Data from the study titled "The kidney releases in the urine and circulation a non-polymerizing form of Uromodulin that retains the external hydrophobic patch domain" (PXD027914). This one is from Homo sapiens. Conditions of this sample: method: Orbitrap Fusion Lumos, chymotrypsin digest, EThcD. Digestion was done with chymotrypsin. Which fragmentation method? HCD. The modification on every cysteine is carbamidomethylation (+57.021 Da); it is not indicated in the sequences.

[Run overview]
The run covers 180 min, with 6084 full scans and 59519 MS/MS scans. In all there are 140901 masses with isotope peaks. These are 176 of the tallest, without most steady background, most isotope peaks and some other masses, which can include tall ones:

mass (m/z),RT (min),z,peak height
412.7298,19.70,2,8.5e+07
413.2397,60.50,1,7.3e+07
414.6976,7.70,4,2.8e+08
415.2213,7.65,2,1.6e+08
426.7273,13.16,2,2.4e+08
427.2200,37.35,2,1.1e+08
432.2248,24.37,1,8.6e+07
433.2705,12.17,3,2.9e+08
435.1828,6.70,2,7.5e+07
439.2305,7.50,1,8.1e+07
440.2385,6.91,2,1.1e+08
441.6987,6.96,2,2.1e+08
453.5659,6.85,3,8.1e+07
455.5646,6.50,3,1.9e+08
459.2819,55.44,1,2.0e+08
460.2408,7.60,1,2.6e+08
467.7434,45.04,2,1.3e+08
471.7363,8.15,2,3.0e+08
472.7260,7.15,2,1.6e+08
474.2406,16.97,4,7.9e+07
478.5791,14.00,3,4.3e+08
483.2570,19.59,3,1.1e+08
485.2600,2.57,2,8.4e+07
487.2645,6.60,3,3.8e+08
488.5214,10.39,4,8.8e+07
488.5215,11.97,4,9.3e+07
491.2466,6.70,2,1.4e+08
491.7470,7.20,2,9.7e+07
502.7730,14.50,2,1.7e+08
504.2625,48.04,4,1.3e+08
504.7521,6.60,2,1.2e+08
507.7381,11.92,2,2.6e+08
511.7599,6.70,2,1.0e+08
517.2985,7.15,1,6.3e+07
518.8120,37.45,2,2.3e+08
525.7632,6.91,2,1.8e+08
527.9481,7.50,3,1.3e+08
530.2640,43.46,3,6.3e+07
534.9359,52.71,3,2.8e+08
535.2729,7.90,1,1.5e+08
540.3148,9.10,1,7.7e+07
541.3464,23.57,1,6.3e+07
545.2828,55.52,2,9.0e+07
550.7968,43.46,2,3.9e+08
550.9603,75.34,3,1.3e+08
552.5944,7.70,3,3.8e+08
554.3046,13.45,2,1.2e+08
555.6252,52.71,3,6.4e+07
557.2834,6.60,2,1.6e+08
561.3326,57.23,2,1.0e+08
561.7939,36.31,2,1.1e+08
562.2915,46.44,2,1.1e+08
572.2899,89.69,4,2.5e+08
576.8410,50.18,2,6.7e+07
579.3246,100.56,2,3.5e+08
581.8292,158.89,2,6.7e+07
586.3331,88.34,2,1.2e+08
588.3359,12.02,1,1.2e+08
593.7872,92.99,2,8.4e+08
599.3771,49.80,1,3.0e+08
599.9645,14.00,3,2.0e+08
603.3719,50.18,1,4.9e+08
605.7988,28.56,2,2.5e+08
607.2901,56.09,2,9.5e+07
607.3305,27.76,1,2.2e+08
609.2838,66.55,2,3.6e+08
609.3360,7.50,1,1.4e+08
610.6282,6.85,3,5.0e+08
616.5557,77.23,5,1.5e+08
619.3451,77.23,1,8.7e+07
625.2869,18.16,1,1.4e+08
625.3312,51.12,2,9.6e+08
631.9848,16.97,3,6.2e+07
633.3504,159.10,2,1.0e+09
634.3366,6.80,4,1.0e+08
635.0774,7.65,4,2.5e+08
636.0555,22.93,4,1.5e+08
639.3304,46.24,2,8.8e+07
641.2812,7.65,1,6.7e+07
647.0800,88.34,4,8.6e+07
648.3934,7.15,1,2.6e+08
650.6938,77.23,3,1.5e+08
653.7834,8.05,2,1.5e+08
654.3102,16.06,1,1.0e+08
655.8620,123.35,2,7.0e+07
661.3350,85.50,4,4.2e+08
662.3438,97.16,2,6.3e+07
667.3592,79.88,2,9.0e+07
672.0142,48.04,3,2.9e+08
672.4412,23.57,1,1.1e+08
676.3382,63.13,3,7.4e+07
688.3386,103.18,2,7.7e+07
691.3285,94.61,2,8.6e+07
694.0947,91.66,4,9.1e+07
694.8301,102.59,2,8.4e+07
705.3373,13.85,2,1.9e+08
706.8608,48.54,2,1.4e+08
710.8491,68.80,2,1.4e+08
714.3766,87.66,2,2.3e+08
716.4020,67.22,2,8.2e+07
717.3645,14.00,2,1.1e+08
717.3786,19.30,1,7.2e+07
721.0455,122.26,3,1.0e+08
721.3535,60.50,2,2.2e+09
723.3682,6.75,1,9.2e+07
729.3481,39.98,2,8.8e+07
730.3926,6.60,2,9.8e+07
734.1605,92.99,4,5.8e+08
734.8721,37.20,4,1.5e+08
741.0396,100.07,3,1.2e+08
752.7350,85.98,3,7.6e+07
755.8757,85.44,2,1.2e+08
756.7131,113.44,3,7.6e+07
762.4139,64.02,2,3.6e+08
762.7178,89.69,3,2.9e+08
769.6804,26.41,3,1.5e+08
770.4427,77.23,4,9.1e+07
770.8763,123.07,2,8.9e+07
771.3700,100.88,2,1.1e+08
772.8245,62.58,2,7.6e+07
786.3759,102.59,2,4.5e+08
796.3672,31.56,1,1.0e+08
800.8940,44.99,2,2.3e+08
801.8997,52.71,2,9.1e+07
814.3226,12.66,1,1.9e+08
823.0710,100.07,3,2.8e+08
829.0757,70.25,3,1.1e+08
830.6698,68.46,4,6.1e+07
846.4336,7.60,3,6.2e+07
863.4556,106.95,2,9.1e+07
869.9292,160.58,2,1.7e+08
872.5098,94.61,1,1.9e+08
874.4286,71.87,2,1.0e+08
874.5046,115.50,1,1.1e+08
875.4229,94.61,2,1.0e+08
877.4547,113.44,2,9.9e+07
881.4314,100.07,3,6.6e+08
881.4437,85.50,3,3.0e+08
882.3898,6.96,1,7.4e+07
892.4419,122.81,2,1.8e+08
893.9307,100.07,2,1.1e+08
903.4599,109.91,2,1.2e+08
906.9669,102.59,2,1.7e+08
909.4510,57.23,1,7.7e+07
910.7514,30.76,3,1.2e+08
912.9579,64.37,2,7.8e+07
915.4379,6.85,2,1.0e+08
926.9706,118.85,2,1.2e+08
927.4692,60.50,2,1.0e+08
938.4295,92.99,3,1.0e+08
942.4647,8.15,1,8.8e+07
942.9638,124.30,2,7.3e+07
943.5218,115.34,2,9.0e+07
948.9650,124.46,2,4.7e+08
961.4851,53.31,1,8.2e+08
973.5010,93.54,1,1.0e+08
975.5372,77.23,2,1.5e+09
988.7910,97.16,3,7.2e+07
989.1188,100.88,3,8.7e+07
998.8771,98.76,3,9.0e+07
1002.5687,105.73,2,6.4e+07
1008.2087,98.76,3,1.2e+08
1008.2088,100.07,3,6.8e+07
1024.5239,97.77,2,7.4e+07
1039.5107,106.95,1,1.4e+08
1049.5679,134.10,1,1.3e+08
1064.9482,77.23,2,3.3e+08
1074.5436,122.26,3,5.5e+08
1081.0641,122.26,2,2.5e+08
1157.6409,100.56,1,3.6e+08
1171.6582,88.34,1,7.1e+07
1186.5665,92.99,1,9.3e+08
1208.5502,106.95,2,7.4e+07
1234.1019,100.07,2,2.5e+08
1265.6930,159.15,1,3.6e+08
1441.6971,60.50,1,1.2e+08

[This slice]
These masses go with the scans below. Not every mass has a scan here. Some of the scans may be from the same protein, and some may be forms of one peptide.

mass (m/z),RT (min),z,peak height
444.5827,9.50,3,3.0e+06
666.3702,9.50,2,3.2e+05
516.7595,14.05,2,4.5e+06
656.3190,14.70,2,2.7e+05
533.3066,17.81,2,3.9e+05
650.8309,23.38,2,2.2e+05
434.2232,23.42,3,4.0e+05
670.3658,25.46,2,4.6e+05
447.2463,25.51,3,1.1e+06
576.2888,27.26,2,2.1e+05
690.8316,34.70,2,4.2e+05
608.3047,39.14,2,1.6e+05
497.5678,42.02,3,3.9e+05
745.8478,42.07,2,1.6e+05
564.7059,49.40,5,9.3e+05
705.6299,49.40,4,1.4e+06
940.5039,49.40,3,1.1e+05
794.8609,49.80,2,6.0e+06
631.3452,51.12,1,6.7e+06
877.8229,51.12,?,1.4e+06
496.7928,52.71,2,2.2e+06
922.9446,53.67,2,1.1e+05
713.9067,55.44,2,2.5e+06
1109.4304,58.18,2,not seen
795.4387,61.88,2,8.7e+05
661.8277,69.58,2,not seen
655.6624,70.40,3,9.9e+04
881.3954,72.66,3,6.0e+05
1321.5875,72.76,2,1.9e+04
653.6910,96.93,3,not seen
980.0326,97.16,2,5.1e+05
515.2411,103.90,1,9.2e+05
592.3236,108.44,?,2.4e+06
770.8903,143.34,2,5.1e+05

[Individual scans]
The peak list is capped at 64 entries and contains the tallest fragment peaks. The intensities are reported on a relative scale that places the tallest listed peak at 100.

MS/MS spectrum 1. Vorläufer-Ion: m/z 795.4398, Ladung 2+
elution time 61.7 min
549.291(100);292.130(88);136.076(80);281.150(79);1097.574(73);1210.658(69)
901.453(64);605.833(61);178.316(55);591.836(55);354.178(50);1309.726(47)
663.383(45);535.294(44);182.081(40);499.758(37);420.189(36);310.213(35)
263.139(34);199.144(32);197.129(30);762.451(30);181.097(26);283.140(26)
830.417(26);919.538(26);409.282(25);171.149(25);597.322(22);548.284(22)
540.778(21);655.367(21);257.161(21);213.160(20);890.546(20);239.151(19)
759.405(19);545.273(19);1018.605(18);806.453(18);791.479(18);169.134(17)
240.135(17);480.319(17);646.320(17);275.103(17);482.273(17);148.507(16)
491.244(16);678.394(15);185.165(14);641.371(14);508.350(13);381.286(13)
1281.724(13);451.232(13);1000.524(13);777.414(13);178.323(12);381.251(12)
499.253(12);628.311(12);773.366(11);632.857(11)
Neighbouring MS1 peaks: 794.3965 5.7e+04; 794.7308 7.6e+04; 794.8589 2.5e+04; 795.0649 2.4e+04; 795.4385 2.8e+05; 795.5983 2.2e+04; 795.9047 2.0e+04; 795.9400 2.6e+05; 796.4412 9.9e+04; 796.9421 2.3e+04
Leading candidate: YQQKPGQAPVLVVY
Assignment confidence: 99%
Peak assignments:
y1	182.081
y2	281.150
b2	292.130
b3	420.189
b4	548.284
b7	830.417
b8	901.453
b8 2+	451.232
b9 2+	499.758
b10	1097.574
b10 2+	549.291
b11	1210.658
b11 2+	605.833
b12	1309.726
b12 2+	655.367
y2-H2O	263.139
y12-NH3	1281.724
y12-NH3 2+	641.371
b2-NH3	275.103
b5-NH3	628.311
b9-NH3 2+	491.244
b10-NH3 2+	540.778
b11-NH3 2+	597.322
internal PV-CO	169.134
internal VV-CO	171.149
internal VL-CO	185.165
internal PV	197.129
internal VV	199.144
internal VL	213.160
internal QK	257.161
internal PGQ	283.140
internal PVL	310.213
internal PGQA	354.178
internal APVL	381.251
internal PVLV	409.282
internal QQKP	482.273
internal PVLVV	508.350
immonium Y	136.076

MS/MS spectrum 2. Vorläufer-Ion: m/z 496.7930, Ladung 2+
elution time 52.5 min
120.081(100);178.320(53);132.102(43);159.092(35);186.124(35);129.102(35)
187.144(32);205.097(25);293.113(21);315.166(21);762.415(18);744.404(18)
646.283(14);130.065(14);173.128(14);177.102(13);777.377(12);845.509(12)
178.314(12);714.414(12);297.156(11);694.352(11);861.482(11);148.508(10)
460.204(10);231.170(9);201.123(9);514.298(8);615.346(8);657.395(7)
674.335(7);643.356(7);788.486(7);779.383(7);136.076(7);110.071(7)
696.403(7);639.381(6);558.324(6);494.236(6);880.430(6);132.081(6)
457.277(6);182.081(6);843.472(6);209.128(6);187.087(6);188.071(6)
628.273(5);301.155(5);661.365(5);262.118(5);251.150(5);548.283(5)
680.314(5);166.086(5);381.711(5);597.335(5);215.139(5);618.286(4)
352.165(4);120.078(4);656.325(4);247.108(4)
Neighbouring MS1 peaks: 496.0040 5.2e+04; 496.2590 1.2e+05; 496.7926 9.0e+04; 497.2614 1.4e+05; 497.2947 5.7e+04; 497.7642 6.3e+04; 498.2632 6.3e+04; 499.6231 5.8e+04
Leading candidate: FGGGTKLTVL
Assignment confidence: 99%
Peak assignments:
y1	132.102
y2	231.170
y8	788.486
y9	845.509
b2	205.097
b3	262.118
b6	548.283
b7	661.365
b8	762.415
b8 2+	381.711
b9	861.482
b2-H2O	187.087
b7-H2O	643.356
b8-H2O	744.404
b9-H2O	843.472
a2	177.102
immonium F	120.081

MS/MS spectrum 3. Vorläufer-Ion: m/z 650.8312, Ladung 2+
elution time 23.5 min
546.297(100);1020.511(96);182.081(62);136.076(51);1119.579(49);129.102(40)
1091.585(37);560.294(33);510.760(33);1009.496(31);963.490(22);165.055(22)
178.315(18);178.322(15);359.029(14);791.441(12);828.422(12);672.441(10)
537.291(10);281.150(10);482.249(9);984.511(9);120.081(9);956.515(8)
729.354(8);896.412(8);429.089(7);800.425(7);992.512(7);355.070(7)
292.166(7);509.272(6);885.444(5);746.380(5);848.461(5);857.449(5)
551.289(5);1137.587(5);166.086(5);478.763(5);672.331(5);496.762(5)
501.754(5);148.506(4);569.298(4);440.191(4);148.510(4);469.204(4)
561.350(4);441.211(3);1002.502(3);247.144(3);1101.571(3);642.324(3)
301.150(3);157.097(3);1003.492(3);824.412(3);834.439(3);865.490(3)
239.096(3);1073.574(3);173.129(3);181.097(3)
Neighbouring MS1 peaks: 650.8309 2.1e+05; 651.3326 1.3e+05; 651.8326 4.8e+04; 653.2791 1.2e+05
Leading candidate: YKLRTEGDGVY
Assignment confidence: 99%
Peak assignments:
y1	182.081
y2	281.150
y8	896.412
y9	1009.496
y10	1137.587
y10 2+	569.298
b2	292.166
b4	561.350
b6	791.441
b7	848.461
b8	963.490
b8 2+	482.249
b9	1020.511
b9 2+	510.760
b10	1119.579
b10 2+	560.294
y8-NH3 2+	440.191
b9-H2O	1002.502
b9-NH3	1003.492
b9-H2O 2+	501.754
b10-H2O	1101.571
b10-H2O 2+	551.289
a9	992.512
a10	1091.585
precursor-NH3 2+	642.324
internal GV-CO	129.102
internal GV	157.097
immonium Y	136.076

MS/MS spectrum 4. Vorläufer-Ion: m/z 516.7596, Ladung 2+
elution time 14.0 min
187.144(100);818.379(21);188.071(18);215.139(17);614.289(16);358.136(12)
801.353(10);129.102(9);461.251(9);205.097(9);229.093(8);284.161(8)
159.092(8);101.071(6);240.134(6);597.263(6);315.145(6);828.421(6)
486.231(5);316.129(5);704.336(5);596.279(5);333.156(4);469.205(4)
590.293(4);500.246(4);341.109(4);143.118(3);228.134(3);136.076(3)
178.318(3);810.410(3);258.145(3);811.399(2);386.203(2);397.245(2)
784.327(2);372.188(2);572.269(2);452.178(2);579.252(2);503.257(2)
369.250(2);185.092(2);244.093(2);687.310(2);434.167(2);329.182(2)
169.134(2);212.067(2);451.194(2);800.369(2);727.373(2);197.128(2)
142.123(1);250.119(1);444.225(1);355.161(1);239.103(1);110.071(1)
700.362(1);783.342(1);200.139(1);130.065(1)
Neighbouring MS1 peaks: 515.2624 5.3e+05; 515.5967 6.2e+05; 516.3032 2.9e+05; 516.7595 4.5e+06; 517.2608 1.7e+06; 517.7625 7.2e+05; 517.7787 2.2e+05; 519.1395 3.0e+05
Leading candidate: TLNNEKQW
Assignment confidence: 99%
Peak assignments:
y1	205.097
y2	333.156
y3	461.251
y4	590.293
y5	704.336
y6	818.379
b2	215.139
b3	329.182
b5	572.269
b6	700.362
b7	828.421
y2-H2O	315.145
y2-NH3	316.129
y3-NH3	444.225
y5-NH3	687.310
y6-H2O	800.369
y6-NH3	801.353
b2-H2O	197.128
b7-H2O	810.410
b7-NH3	811.399
a2	187.144
internal LN-CO	200.139
internal LN	228.134
internal NN	229.093
internal EK-H2O	240.134
internal NE	244.093
internal EK	258.145
internal NNE	358.136
internal NEK	372.188
internal EKQ	386.203
internal NNEK	486.231
internal NEKQ	500.246
immonium Q	101.071
immonium W	159.092

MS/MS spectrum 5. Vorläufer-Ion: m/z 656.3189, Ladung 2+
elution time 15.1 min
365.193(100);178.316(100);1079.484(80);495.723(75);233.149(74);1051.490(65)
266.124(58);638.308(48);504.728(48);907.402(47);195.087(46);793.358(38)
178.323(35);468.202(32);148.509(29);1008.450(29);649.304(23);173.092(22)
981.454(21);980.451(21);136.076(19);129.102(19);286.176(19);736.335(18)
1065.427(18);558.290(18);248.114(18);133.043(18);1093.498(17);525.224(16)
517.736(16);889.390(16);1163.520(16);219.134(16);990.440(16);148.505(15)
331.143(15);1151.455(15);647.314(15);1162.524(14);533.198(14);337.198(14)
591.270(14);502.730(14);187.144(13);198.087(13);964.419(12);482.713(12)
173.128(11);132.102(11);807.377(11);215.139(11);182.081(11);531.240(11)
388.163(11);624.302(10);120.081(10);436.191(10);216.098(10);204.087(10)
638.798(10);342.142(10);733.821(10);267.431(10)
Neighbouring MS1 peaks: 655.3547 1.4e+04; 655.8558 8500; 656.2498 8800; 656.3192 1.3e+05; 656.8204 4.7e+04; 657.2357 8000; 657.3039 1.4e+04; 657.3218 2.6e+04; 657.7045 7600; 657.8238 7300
Leading candidate: RSFGSNSGNTATL
Assignment confidence: 60%
Runners-up: RFSGSNSGNTATL (confidence 15%)
Peak assignments, assuming the first:
y1	132.102
y2	233.149
b6	649.304
b7	736.335
b8	793.358
b9	907.402
b10	1008.450
b10 2+	504.728
b11	1079.484
y2-H2O	215.139
y3-H2O	286.176
y6-H2O	558.290
b9-H2O	889.390
b10-H2O	990.440
b10-H2O 2+	495.723
b11-H2O 2+	531.240
b12-H2O	1162.524
a10	980.451
a11	1051.490
precursor-H2O 2+	647.314
immonium F	120.081
a10 M+1	981.454
b12-H2O M+1	1163.520

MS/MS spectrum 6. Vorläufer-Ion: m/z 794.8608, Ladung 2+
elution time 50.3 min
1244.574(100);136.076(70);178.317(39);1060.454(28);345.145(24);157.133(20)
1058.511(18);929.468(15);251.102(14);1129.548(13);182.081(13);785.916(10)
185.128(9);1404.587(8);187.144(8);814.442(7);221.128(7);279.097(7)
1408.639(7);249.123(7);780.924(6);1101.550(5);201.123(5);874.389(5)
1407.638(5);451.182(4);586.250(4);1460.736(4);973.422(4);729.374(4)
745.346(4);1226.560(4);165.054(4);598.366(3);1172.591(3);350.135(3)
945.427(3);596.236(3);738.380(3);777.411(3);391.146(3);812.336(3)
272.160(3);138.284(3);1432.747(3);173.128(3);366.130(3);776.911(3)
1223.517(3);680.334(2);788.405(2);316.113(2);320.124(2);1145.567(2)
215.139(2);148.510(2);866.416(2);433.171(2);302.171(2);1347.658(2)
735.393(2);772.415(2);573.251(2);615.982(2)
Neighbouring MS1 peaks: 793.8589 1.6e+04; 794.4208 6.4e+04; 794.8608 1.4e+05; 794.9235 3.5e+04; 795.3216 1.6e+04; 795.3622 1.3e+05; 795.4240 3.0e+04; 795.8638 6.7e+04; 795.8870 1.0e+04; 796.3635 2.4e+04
Leading candidate: AISGLRSEDEADYY
Assignment confidence: 90%
Peak assignments:
y1	182.081
y2	345.145
y12	1404.587
b2	185.128
b3	272.160
b6	598.366
b8	814.442
b9	929.468
b10	1058.511
b11	1129.548
b12	1244.574
b13	1407.638
b12-H2O	1226.560
a2	157.133
a11	1101.550
internal IS-CO	173.128
internal IS	201.123
internal DY-CO	251.102
internal DY	279.097
internal DEA	316.113
internal ADY	350.135
immonium Y	136.076
b13 M+1	1408.639

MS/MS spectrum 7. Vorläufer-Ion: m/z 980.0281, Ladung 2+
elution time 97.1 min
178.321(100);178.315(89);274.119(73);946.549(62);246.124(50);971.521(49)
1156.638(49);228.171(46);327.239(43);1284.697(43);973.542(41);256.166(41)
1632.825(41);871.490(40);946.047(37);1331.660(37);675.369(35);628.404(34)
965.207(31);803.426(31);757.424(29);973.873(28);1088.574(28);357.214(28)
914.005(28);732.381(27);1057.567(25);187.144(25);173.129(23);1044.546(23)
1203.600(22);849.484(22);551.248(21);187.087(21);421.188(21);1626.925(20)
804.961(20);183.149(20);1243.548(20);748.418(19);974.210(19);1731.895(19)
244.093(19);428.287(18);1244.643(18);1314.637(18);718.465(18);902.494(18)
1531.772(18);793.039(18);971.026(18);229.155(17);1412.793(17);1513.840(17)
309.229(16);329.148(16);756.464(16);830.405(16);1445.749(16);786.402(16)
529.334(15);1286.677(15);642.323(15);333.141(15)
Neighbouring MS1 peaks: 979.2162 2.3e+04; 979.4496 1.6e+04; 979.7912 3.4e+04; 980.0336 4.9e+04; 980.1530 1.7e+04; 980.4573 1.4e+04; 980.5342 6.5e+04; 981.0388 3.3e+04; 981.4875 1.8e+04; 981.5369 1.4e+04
Leading candidate: VKVTSIQDWVQKTIAEN
Assignment confidence: 99%
Peak assignments:
y3	333.141
y6	675.369
y7	803.426
y8	902.494
y9	1088.574
y10	1203.600
y11	1331.660
y13	1531.772
y14	1632.825
y15	1731.895
b2	228.171
b3	327.239
b4	428.287
b6	628.404
b7	756.464
b8	871.490
b9	1057.567
b10	1156.638
b11	1284.697
b12	1412.793
b13	1513.840
b13 2+	757.424
b14	1626.925
b15 2+	849.484
b16 2+	914.005
y2-H2O	244.093
y7-NH3	786.402
y11-NH3	1314.637
b3-H2O	309.229
b13-H2O 2+	748.418
b14-H2O 2+	804.961
precursor-H2O 2+	971.026
precursor-NH3 2+	971.521

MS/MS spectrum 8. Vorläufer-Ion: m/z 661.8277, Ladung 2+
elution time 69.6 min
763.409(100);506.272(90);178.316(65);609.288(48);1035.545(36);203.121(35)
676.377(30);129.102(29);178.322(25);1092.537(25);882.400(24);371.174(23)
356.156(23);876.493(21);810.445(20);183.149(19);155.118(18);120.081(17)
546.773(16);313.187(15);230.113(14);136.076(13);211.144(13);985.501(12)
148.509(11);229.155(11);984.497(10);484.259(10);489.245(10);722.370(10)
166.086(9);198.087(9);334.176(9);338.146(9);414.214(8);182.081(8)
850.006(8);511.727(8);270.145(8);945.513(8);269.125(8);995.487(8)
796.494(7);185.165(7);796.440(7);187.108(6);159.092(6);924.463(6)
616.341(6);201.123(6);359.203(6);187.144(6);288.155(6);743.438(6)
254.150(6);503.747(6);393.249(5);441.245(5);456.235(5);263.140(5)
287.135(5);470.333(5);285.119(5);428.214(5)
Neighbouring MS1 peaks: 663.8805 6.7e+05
Leading candidate: VMPICLPSKDY
Assignment confidence: 99%
Peak assignments:
y1	182.081
y5	609.288
y6	722.370
y7	882.400
y8	995.487
y9	1092.537
y9 2+	546.773
y8-H2O 2+	489.245
a2	203.121
immonium Y	136.076

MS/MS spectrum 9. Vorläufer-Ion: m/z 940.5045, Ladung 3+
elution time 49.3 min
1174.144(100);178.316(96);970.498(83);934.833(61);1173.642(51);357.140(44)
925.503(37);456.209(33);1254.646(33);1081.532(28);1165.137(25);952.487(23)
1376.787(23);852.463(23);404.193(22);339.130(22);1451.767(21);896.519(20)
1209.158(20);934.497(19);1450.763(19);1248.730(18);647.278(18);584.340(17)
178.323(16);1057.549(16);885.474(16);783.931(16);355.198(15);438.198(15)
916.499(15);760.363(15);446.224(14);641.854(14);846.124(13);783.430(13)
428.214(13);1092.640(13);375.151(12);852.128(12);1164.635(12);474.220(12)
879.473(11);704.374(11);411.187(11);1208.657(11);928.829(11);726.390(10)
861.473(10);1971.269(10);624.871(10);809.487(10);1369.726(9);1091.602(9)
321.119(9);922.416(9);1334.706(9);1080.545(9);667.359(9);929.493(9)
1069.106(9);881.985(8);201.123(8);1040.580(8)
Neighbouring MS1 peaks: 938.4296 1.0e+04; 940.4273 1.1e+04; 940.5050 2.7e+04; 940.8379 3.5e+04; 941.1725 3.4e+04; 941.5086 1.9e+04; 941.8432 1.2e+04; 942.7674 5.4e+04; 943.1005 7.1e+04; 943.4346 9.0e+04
Leading candidate: EGSTVPEKKTPKSPVGVQPILNEHTF
Assignment confidence: 90%
Peak assignments:
y3	404.193
y5	647.278
y6	760.363
y8	970.498
y11	1254.646
y13	1450.763
y16 2+	881.985
y21 2+	1173.642
b4	375.151
b5	474.220
b10	1057.549
b12 2+	641.854
b13	1369.726
b15 2+	783.430
b17 2+	861.473
b18 2+	925.503
b23 2+	1208.657
y8-H2O	952.487
y9-H2O	1080.545
y9-NH3	1081.532
y21-H2O 2+	1164.635
y21-NH3 2+	1165.137
b4-H2O	357.140
b5-H2O	456.209
b17-H2O 2+	852.463
b18-H2O 2+	916.499
a5	446.224
precursor-H2O 3+	934.497
precursor-NH3 3+	934.833
internal TV	201.123
internal PEK	355.198
internal PEKKT	584.340
internal PILNEH	704.374
b15 2+ M+1	783.931
y21 2+ M+1	1174.144
b23 2+ M+1	1209.158
y13 M+1	1451.767

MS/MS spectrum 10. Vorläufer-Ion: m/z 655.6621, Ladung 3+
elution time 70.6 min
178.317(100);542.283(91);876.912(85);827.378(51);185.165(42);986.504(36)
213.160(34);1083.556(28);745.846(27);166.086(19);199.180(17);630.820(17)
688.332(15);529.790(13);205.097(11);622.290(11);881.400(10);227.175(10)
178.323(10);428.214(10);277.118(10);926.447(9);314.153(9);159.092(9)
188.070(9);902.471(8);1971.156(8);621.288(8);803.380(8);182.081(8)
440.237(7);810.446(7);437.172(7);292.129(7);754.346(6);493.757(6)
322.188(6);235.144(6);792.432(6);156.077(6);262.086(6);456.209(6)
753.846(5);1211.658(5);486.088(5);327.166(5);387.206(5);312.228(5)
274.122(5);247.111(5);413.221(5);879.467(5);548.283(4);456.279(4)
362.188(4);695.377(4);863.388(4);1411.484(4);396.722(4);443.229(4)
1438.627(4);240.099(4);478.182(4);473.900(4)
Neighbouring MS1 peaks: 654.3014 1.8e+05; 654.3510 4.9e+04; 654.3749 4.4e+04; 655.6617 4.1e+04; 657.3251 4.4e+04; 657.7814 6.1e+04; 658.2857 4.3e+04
Leading candidate: LVVYDDSDRPSGIPERF
Assignment confidence: 99%
Peak assignments:
y1	166.086
y2	322.188
y4	548.283
y8	902.471
y9 2+	529.790
y11 2+	630.820
y12 2+	688.332
y13 2+	745.846
y14 2+	827.378
y15 2+	876.912
y16 2+	926.447
b2	213.160
b3	312.228
y8-NH3 2+	443.229
a2	185.165

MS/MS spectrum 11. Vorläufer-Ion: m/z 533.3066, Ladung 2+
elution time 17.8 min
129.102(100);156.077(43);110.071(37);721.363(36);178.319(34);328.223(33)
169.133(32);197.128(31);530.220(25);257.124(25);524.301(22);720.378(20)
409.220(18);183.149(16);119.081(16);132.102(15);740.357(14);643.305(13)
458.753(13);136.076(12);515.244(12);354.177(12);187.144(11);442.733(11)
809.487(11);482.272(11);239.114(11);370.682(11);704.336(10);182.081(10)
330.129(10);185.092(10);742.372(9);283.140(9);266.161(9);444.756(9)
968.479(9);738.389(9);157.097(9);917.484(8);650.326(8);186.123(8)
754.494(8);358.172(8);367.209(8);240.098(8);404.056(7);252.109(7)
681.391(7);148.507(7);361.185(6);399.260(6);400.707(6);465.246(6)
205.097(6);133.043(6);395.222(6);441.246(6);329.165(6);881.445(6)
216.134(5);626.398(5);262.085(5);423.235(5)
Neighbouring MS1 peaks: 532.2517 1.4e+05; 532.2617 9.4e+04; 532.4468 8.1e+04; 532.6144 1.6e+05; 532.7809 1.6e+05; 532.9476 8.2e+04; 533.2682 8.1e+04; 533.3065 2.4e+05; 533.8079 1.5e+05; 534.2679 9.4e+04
Leading candidate: QQKPGQAPVL
Assignment confidence: 99%
Peak assignments:
y1	132.102
y3	328.223
y4	399.260
y7	681.391
y8	809.487
b2	257.124
b4	482.272
b7	738.389
b2-H2O	239.114
b2-NH3	240.098
b3-H2O	367.209
b4-NH3	465.246
b6-NH3	650.326
b7-H2O	720.378
b7-NH3	721.363
b7-NH3 2+	361.185
b8-H2O 2+	409.220
b9-NH3	917.484
b9-H2O 2+	458.753
precursor-H2O 2+	524.301
internal PGQ	283.140
internal PGQA	354.177

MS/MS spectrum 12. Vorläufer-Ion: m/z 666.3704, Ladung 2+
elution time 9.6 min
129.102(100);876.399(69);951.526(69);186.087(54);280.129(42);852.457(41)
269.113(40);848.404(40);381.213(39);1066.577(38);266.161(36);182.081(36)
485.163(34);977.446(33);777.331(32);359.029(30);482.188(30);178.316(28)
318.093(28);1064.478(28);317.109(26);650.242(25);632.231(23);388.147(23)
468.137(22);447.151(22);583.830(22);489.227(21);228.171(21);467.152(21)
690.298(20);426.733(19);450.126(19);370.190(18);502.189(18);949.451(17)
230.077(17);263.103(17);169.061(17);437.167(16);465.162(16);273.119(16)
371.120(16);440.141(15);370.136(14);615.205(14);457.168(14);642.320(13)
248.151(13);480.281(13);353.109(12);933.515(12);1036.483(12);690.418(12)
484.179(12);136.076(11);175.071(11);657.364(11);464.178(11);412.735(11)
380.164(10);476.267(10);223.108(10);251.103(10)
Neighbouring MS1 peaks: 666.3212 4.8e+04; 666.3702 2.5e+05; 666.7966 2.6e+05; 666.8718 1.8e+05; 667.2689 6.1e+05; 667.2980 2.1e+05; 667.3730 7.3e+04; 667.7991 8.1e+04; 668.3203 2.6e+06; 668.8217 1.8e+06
Leading candidate: HKTSTSPIVKSF
Assignment confidence: 99%
Peak assignments:
y3	381.213
y4	480.281
y6	690.418
y10	1066.577
b2	266.161
b6	642.320
b7 2+	370.190
b8	852.457
b8 2+	426.733
b9	951.526
b9 2+	476.267
b11 2+	583.830
b2-H2O	248.151
b9-H2O	933.515
precursor-H2O 2+	657.364

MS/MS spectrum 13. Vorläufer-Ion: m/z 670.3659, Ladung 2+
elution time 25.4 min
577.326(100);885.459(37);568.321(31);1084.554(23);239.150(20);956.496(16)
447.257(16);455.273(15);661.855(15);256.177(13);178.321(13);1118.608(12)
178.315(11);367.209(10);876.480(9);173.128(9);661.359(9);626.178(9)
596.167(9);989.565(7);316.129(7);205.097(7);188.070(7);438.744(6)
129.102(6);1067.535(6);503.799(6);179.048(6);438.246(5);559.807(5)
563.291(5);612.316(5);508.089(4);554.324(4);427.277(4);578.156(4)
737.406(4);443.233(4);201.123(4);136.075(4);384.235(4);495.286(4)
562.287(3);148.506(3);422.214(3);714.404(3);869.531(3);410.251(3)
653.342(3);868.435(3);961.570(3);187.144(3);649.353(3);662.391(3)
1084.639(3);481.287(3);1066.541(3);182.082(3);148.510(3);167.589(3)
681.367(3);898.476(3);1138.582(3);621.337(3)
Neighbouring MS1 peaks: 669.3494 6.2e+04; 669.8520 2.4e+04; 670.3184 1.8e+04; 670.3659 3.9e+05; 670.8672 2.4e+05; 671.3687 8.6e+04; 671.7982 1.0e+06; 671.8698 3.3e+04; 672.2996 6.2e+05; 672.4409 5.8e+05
Leading candidate: VRQAPGQRLEW
Assignment confidence: 99%
Peak assignments:
y1	205.097
y7	885.459
y7 2+	443.233
y8	956.496
y9	1084.554
b2	256.177
b3	384.235
b4	455.273
b7	737.406
b8 2+	447.257
b9 2+	503.799
b10 2+	568.321
y2-H2O	316.129
y7-NH3	868.435
y9-H2O	1066.541
y9-NH3	1067.535
y10-NH3 2+	612.316
b2-NH3	239.150
b3-NH3	367.209
b4-NH3	438.246
b8-NH3	876.480
b8-NH3 2+	438.744
b9-NH3	989.565
b9-NH3 2+	495.286
b10-NH3	1118.608
b10-NH3 2+	559.807
a4	427.277
precursor-H2O 2+	661.359
precursor-NH3 2+	661.855
internal PGQRLE	681.367

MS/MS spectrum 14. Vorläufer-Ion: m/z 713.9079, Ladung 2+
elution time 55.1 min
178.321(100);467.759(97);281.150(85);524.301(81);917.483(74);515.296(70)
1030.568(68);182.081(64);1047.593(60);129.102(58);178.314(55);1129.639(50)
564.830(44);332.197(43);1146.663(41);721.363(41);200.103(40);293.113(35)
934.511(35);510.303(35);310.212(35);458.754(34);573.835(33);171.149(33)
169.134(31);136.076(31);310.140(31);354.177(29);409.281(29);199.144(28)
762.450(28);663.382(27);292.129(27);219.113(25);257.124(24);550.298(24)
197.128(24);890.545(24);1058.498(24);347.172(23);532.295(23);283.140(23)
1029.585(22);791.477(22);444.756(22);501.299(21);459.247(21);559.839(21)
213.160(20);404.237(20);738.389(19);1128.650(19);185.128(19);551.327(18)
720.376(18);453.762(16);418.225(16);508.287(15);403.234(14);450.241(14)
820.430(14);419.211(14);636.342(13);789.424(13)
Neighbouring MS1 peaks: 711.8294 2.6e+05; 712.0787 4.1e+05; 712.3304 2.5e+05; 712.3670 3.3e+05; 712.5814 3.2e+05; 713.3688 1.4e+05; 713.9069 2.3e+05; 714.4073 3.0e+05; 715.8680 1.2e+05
Compared with scan 1, the neutral mass is about 163.06 Da lighter. The peaks in common include that scan's y1 and y2. Shifted by that mass, divided by the ion's charge: that scan's b3 to 257.124 (b2 here), b8 to 738.389 (b7 here), b9 2+ to 418.225 (b8 2+ here), b10 to 934.511 (b9 here), b10 2+ to 467.759 (b9 2+ here).
Leading candidate: QQKPGQAPVLVVY
Assignment confidence: 99%
Peak assignments:
y1	182.081
y2	281.150
b2	257.124
b7	738.389
b8 2+	418.225
b9	934.511
b9 2+	467.759
b10	1047.593
b10 2+	524.301
b11	1146.663
b11 2+	573.835
b7-H2O	720.376
b7-NH3	721.363
b9-NH3	917.483
b9-H2O 2+	458.754
b9-NH3 2+	459.247
b10-H2O	1029.585
b10-NH3	1030.568
b10-H2O 2+	515.296
b11-H2O	1128.650
b11-NH3	1129.639
b11-H2O 2+	564.830
internal PV-CO	169.134
internal VV-CO	171.149
internal PV	197.128
internal VV	199.144
internal QA	200.103
internal VL	213.160
internal PGQ	283.140
internal PVL	310.212
internal PGQA	354.177
internal PVLV	409.281
internal PGQAPV	550.298
immonium Y	136.076

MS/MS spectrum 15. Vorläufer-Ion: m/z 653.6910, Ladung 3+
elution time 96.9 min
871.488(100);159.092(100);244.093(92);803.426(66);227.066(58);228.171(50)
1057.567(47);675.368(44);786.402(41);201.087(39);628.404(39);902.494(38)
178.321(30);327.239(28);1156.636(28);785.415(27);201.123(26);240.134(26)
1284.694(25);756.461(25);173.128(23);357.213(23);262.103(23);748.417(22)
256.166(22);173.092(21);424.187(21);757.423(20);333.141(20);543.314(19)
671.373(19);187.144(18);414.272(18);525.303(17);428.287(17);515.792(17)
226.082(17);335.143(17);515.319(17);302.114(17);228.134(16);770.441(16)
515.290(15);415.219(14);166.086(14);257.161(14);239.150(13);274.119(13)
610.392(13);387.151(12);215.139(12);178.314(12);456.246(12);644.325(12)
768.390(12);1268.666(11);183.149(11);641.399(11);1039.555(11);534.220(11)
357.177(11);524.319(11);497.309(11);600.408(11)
Same neutral mass as scan 7, in a different charge state and at about the same time. The peaks in common include scan 7's b9, b10, b11, b13 2+, y3, y6, y7 and y8.
Leading candidate: VKVTSIQDWVQKTIAEN
Assignment confidence: 99%
Peak assignments:
y2	262.103
y3	333.141
y6	675.368
y7	803.426
y8	902.494
b2	228.171
b3	327.239
b4	428.287
b5	515.319
b6	628.404
b7	756.461
b8	871.488
b9	1057.567
b10	1156.636
b11	1284.694
b13 2+	757.423
y2-H2O	244.093
y7-H2O	785.415
y7-NH3	786.402
b5-H2O	497.309
b6-H2O	610.392
b9-H2O	1039.555
b13-H2O 2+	748.417
a6	600.408
internal AE-CO	173.092
internal VT-CO	173.128
internal TI-CO	187.144
internal AE	201.087
internal VT	201.123
internal TI	215.139
internal VQ	228.134
internal QK	257.161
internal DW-CO	274.119
internal DW	302.114
internal IQD	357.177
internal KTIA	414.272
internal TIAE	415.219
immonium W	159.092

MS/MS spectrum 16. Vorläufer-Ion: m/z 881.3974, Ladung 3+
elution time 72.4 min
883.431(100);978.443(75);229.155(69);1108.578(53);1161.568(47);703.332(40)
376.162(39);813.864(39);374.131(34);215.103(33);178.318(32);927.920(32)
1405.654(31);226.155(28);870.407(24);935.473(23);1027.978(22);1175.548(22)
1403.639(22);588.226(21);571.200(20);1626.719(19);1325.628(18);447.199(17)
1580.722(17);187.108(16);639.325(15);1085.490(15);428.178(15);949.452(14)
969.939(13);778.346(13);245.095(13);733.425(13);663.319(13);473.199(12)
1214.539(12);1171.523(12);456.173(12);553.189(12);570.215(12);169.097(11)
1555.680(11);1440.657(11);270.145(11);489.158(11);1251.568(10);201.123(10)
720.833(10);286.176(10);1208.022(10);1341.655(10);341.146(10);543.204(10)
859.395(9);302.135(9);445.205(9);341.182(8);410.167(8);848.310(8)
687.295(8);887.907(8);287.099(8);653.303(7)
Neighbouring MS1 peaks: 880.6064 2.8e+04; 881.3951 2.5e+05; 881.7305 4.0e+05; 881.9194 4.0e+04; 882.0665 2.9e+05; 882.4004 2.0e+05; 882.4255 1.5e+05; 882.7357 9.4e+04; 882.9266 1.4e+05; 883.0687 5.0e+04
Leading candidate: VDSGNDVTDIADDGCPKPPEIAHGY
Assignment confidence: 99%
Peak assignments:
y3	376.162
y4	447.199
y8	883.431
y10	1108.578
y12	1325.628
y12 2+	663.319
y13	1440.657
y13 2+	720.833
y14	1555.680
y14 2+	778.346
y15	1626.719
y15 2+	813.864
y16 2+	870.407
y17 2+	927.920
y18 2+	978.443
y19 2+	1027.978
y20 2+	1085.490
y23 2+	1214.539
b2	215.103
b3	302.135
b5	473.199
b6	588.226
b7	687.295
y18-NH3 2+	969.939
b4-H2O	341.146
b5-NH3	456.173
b6-H2O	570.215
b6-NH3	571.200
a2	187.108
a5	445.205
internal VT	201.123
internal PK	226.155
internal GND	287.099
internal DSGN	374.131

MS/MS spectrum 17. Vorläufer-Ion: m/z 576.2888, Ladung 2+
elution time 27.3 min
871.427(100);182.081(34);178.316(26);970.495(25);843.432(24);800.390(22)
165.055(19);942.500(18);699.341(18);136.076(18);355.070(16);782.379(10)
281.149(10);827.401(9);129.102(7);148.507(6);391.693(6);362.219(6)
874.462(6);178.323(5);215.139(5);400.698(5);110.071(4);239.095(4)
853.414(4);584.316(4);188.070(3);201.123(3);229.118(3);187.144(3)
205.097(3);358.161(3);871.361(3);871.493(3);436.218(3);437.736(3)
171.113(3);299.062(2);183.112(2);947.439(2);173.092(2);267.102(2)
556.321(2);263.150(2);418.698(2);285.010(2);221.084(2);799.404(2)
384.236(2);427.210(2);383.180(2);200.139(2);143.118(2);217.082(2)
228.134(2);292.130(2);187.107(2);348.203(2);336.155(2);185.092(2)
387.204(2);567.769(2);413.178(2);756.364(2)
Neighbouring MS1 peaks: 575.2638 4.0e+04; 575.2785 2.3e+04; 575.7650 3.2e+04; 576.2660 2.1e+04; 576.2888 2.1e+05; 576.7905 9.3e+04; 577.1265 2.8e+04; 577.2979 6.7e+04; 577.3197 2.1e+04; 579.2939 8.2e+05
Leading candidate: NLRAEDTGIY
Assignment confidence: 99%
Peak assignments:
y1	182.081
b2	228.134
b3	384.236
b5	584.316
b6	699.341
b7	800.390
b7 2+	400.698
b9	970.495
b7-H2O	782.379
b7-H2O 2+	391.693
a2	200.139
a5	556.321
a9	942.500
precursor-NH3 2+	567.769
immonium Y	136.076

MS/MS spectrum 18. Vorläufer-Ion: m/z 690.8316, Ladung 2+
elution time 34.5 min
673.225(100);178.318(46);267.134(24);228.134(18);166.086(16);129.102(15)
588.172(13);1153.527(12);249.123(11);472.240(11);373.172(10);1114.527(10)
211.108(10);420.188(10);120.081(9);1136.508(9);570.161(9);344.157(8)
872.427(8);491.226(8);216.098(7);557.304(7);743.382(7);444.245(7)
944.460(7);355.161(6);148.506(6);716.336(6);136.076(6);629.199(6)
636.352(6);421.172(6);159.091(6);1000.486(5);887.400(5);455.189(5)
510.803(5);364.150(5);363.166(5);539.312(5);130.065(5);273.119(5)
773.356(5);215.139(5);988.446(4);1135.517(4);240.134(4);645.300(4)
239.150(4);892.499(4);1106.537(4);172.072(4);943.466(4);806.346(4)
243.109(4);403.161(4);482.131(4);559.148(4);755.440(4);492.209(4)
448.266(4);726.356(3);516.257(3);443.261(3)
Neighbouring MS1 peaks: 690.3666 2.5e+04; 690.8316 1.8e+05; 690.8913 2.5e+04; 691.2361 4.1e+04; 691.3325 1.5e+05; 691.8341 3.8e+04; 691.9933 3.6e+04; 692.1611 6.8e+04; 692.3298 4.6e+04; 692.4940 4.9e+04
Leading candidate: VQKSNWEAGNTF
Assignment confidence: 99%
Peak assignments:
y1	166.086
y2	267.134
y10	1153.527
b2	228.134
b4	443.261
b5	557.304
b6	743.382
b7	872.427
b8	943.466
b8 2+	472.240
b9	1000.486
b10	1114.527
y2-H2O	249.123
y3-H2O	363.166
y3-NH3	364.150
y4-H2O	420.188
y4-NH3	421.172
y5-H2O	491.226
y5-NH3	492.209
y7-H2O	806.346
y10-H2O	1135.517
y10-NH3	1136.508
b2-NH3	211.108
b6-NH3	726.356
internal AGN	243.109
internal GNT	273.119
internal AGNT	344.157
internal KSNW	516.257
immonium F	120.081
immonium W	159.091

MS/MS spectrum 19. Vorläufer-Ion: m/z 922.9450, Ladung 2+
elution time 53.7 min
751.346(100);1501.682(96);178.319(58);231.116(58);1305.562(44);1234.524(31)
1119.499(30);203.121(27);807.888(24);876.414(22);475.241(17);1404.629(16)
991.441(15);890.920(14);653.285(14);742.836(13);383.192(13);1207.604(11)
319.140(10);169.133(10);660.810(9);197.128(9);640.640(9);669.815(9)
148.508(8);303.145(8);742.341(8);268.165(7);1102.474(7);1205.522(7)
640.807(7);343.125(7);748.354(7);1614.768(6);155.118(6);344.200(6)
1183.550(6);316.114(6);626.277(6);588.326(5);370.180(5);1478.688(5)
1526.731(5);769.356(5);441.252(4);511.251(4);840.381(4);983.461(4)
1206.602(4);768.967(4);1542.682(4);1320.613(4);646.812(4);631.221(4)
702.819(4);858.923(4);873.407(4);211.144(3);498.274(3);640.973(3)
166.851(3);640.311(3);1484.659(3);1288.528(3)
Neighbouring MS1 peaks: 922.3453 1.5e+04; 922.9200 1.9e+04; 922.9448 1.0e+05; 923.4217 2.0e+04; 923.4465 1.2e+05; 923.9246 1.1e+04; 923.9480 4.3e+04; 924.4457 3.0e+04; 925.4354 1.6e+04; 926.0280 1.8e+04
Leading candidate: VMLPVADQDQCIRHY
Assignment confidence: 99%
Peak assignments:
y2	319.140
y3	475.241
y4	588.326
y5	748.354
y6	876.414
y7	991.441
y8	1119.499
y9	1234.524
y10	1305.562
y10 2+	653.285
y11	1404.629
y11 2+	702.819
y12	1501.682
y12 2+	751.346
y13	1614.768
y13 2+	807.888
y14 2+	873.407
b2	231.116
b3	344.200
b4	441.252
b13	1526.731
y8-NH3	1102.474
y10-NH3	1288.528
y12-NH3	1484.659
y12-H2O 2+	742.341
y12-NH3 2+	742.836
a2	203.121
internal PV-CO	169.133
internal PV	197.128
internal LP	211.144
internal PVA	268.165
internal PVAD	383.192
internal PVADQ	511.251
internal PVADQD	626.277

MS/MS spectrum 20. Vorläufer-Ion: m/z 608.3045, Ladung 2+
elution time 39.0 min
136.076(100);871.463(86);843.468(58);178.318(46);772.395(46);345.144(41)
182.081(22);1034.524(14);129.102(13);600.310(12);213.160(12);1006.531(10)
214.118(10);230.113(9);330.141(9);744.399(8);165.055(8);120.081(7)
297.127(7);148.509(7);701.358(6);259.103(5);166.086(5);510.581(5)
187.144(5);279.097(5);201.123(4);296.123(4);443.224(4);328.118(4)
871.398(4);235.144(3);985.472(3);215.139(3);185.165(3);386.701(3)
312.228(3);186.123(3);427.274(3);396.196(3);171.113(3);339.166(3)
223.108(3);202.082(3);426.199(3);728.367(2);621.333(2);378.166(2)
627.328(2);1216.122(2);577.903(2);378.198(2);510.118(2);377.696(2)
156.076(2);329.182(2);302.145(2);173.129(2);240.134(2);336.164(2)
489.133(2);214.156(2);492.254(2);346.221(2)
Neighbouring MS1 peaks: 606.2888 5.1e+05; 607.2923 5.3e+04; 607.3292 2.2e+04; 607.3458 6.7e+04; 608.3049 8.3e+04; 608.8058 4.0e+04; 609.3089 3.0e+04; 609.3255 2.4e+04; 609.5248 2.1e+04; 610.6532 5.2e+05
Leading candidate: SLRAGDTAVYY
Assignment confidence: 99%
Peak assignments:
y1	182.081
y2	345.144
b2	201.123
b6	600.310
b7	701.358
b8	772.395
b8 2+	386.701
b9	871.463
b10	1034.524
y3-H2O	426.199
b8-H2O 2+	377.696
a2	173.129
a8	744.399
a9	843.468
a10	1006.531
internal AV	171.113
immonium Y	136.076

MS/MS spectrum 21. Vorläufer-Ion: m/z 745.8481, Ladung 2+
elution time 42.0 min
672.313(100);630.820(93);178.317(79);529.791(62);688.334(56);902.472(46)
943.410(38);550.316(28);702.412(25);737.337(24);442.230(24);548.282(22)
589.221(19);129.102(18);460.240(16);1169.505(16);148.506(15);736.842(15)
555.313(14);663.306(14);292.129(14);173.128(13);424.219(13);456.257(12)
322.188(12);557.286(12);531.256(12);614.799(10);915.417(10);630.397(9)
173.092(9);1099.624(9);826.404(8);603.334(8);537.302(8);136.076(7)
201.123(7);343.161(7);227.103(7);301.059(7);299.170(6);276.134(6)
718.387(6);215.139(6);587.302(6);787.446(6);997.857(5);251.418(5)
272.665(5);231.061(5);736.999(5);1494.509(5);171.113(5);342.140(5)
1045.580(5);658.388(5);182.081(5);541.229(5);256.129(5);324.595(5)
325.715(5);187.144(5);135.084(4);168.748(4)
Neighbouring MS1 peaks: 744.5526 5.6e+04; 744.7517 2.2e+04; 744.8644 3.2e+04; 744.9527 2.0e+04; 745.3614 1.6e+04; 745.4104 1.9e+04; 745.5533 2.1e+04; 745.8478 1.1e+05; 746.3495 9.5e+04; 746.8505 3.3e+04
Relative to scan 10, this peptide measures about 474.28 Da lighter. Recurring here: scan 10's y2, y4, y8, y9 2+, y11 2+ and y12 2+.
Leading candidate: DDSDRPSGIPERF
Assignment confidence: 99%
Peak assignments:
y2	322.188
y4	548.282
y6	718.387
y8	902.472
y9 2+	529.791
y10 2+	587.302
y11 2+	630.820
y12 2+	688.334
b2	231.061
b5	589.221
b9	943.410
b11	1169.505
b12 2+	663.306
y4-NH3	531.256
a9	915.417
precursor-H2O 2+	736.842
precursor-NH3 2+	737.337
internal GI	171.113
internal PE	227.103

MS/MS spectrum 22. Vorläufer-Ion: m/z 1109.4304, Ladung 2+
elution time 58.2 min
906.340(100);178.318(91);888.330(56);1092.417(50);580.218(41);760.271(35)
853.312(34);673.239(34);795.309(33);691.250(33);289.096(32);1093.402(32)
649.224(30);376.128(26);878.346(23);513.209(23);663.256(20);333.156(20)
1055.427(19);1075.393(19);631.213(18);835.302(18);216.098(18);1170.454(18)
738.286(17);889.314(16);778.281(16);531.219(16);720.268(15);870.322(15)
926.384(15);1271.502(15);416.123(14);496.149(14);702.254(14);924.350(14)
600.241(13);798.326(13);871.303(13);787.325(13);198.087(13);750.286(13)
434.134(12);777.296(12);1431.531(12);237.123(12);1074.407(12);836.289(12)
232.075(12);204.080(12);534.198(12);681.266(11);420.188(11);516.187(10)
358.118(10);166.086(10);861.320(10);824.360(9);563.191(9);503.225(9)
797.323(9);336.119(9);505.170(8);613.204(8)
Leading candidate: CAGMSKYQEDTCYGDAGSAF
Assignment confidence: 85%
Peak assignments:
y1	166.086
y2	237.123
y8	787.325
b2	232.075
b3	289.096
b7	798.326
b8	926.384
b9	1055.427
b10	1170.454
b11	1271.502
b12	1431.531
a2	204.080

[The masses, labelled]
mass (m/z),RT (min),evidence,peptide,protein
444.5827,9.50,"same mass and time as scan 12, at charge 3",HKTSTSPIVKSF,-
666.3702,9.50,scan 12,HKTSTSPIVKSF,-
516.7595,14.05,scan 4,TLNNEKQW,HP
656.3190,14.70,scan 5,RSFGSNSGNTATL (uncertain),-
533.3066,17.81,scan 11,QQKPGQAPVL,IGLV3-21 (or a close relative)
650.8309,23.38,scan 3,YKLRTEGDGVY,HP
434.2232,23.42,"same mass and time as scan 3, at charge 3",YKLRTEGDGVY,HP
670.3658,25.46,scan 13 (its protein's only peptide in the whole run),VRQAPGQRLEW,IGHV1-3 (rests on one peptide)
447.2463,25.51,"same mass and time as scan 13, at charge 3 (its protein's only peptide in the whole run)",VRQAPGQRLEW,IGHV1-3 (rests on one peptide)
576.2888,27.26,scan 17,NLRAEDTGIY,-
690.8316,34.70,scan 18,VQKSNWEAGNTF,-
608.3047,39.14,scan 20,SLRAGDTAVYY,IGHV3-13
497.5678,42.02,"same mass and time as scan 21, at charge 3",DDSDRPSGIPERF,IGLV3-21
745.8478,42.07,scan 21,DDSDRPSGIPERF,IGLV3-21
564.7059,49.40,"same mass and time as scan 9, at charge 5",EGSTVPEKKTPKSPVGVQPILNEHTF,HP
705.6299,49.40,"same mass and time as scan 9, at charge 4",EGSTVPEKKTPKSPVGVQPILNEHTF,HP
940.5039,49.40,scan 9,EGSTVPEKKTPKSPVGVQPILNEHTF,HP
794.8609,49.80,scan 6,AISGLRSEDEADYY,IGLV1-47
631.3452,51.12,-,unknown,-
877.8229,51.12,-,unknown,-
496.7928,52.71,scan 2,FGGGTKLTVL,-
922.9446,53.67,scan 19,VMLPVADQDQCIRHY,HP
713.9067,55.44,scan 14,QQKPGQAPVLVVY,IGLV3-21
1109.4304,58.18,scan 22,CAGMSKYQEDTCYGDAGSAF,HP
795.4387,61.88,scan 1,YQQKPGQAPVLVVY,IGLV3-21
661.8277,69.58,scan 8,VMPICLPSKDY,HP
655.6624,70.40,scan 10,LVVYDDSDRPSGIPERF,IGLV3-21
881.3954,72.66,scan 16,VDSGNDVTDIADDGCPKPPEIAHGY,HP
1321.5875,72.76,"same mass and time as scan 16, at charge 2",VDSGNDVTDIADDGCPKPPEIAHGY,HP
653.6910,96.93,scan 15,VKVTSIQDWVQKTIAEN,HP
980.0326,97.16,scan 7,VKVTSIQDWVQKTIAEN,HP
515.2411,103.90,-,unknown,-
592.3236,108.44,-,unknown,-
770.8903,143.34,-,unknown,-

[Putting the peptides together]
- Scans 1, 10, 11, 14 and 21: 5 peptides of Immunoglobulin lambda variable 3-21 (IGLV3-21, P80748). These scans cover residues 54-80 of its 117 residues. 1 of the peptides could also come from a close relative.
- Scans 3, 4, 7, 8, 9, 15, 16, 19 and 22: 8 peptides of Haptoglobin (HP, P00738). These scans cover residues 19-43, 56-66, 126-133, 262-272, 299-359 and 390-406 of its 406 residues.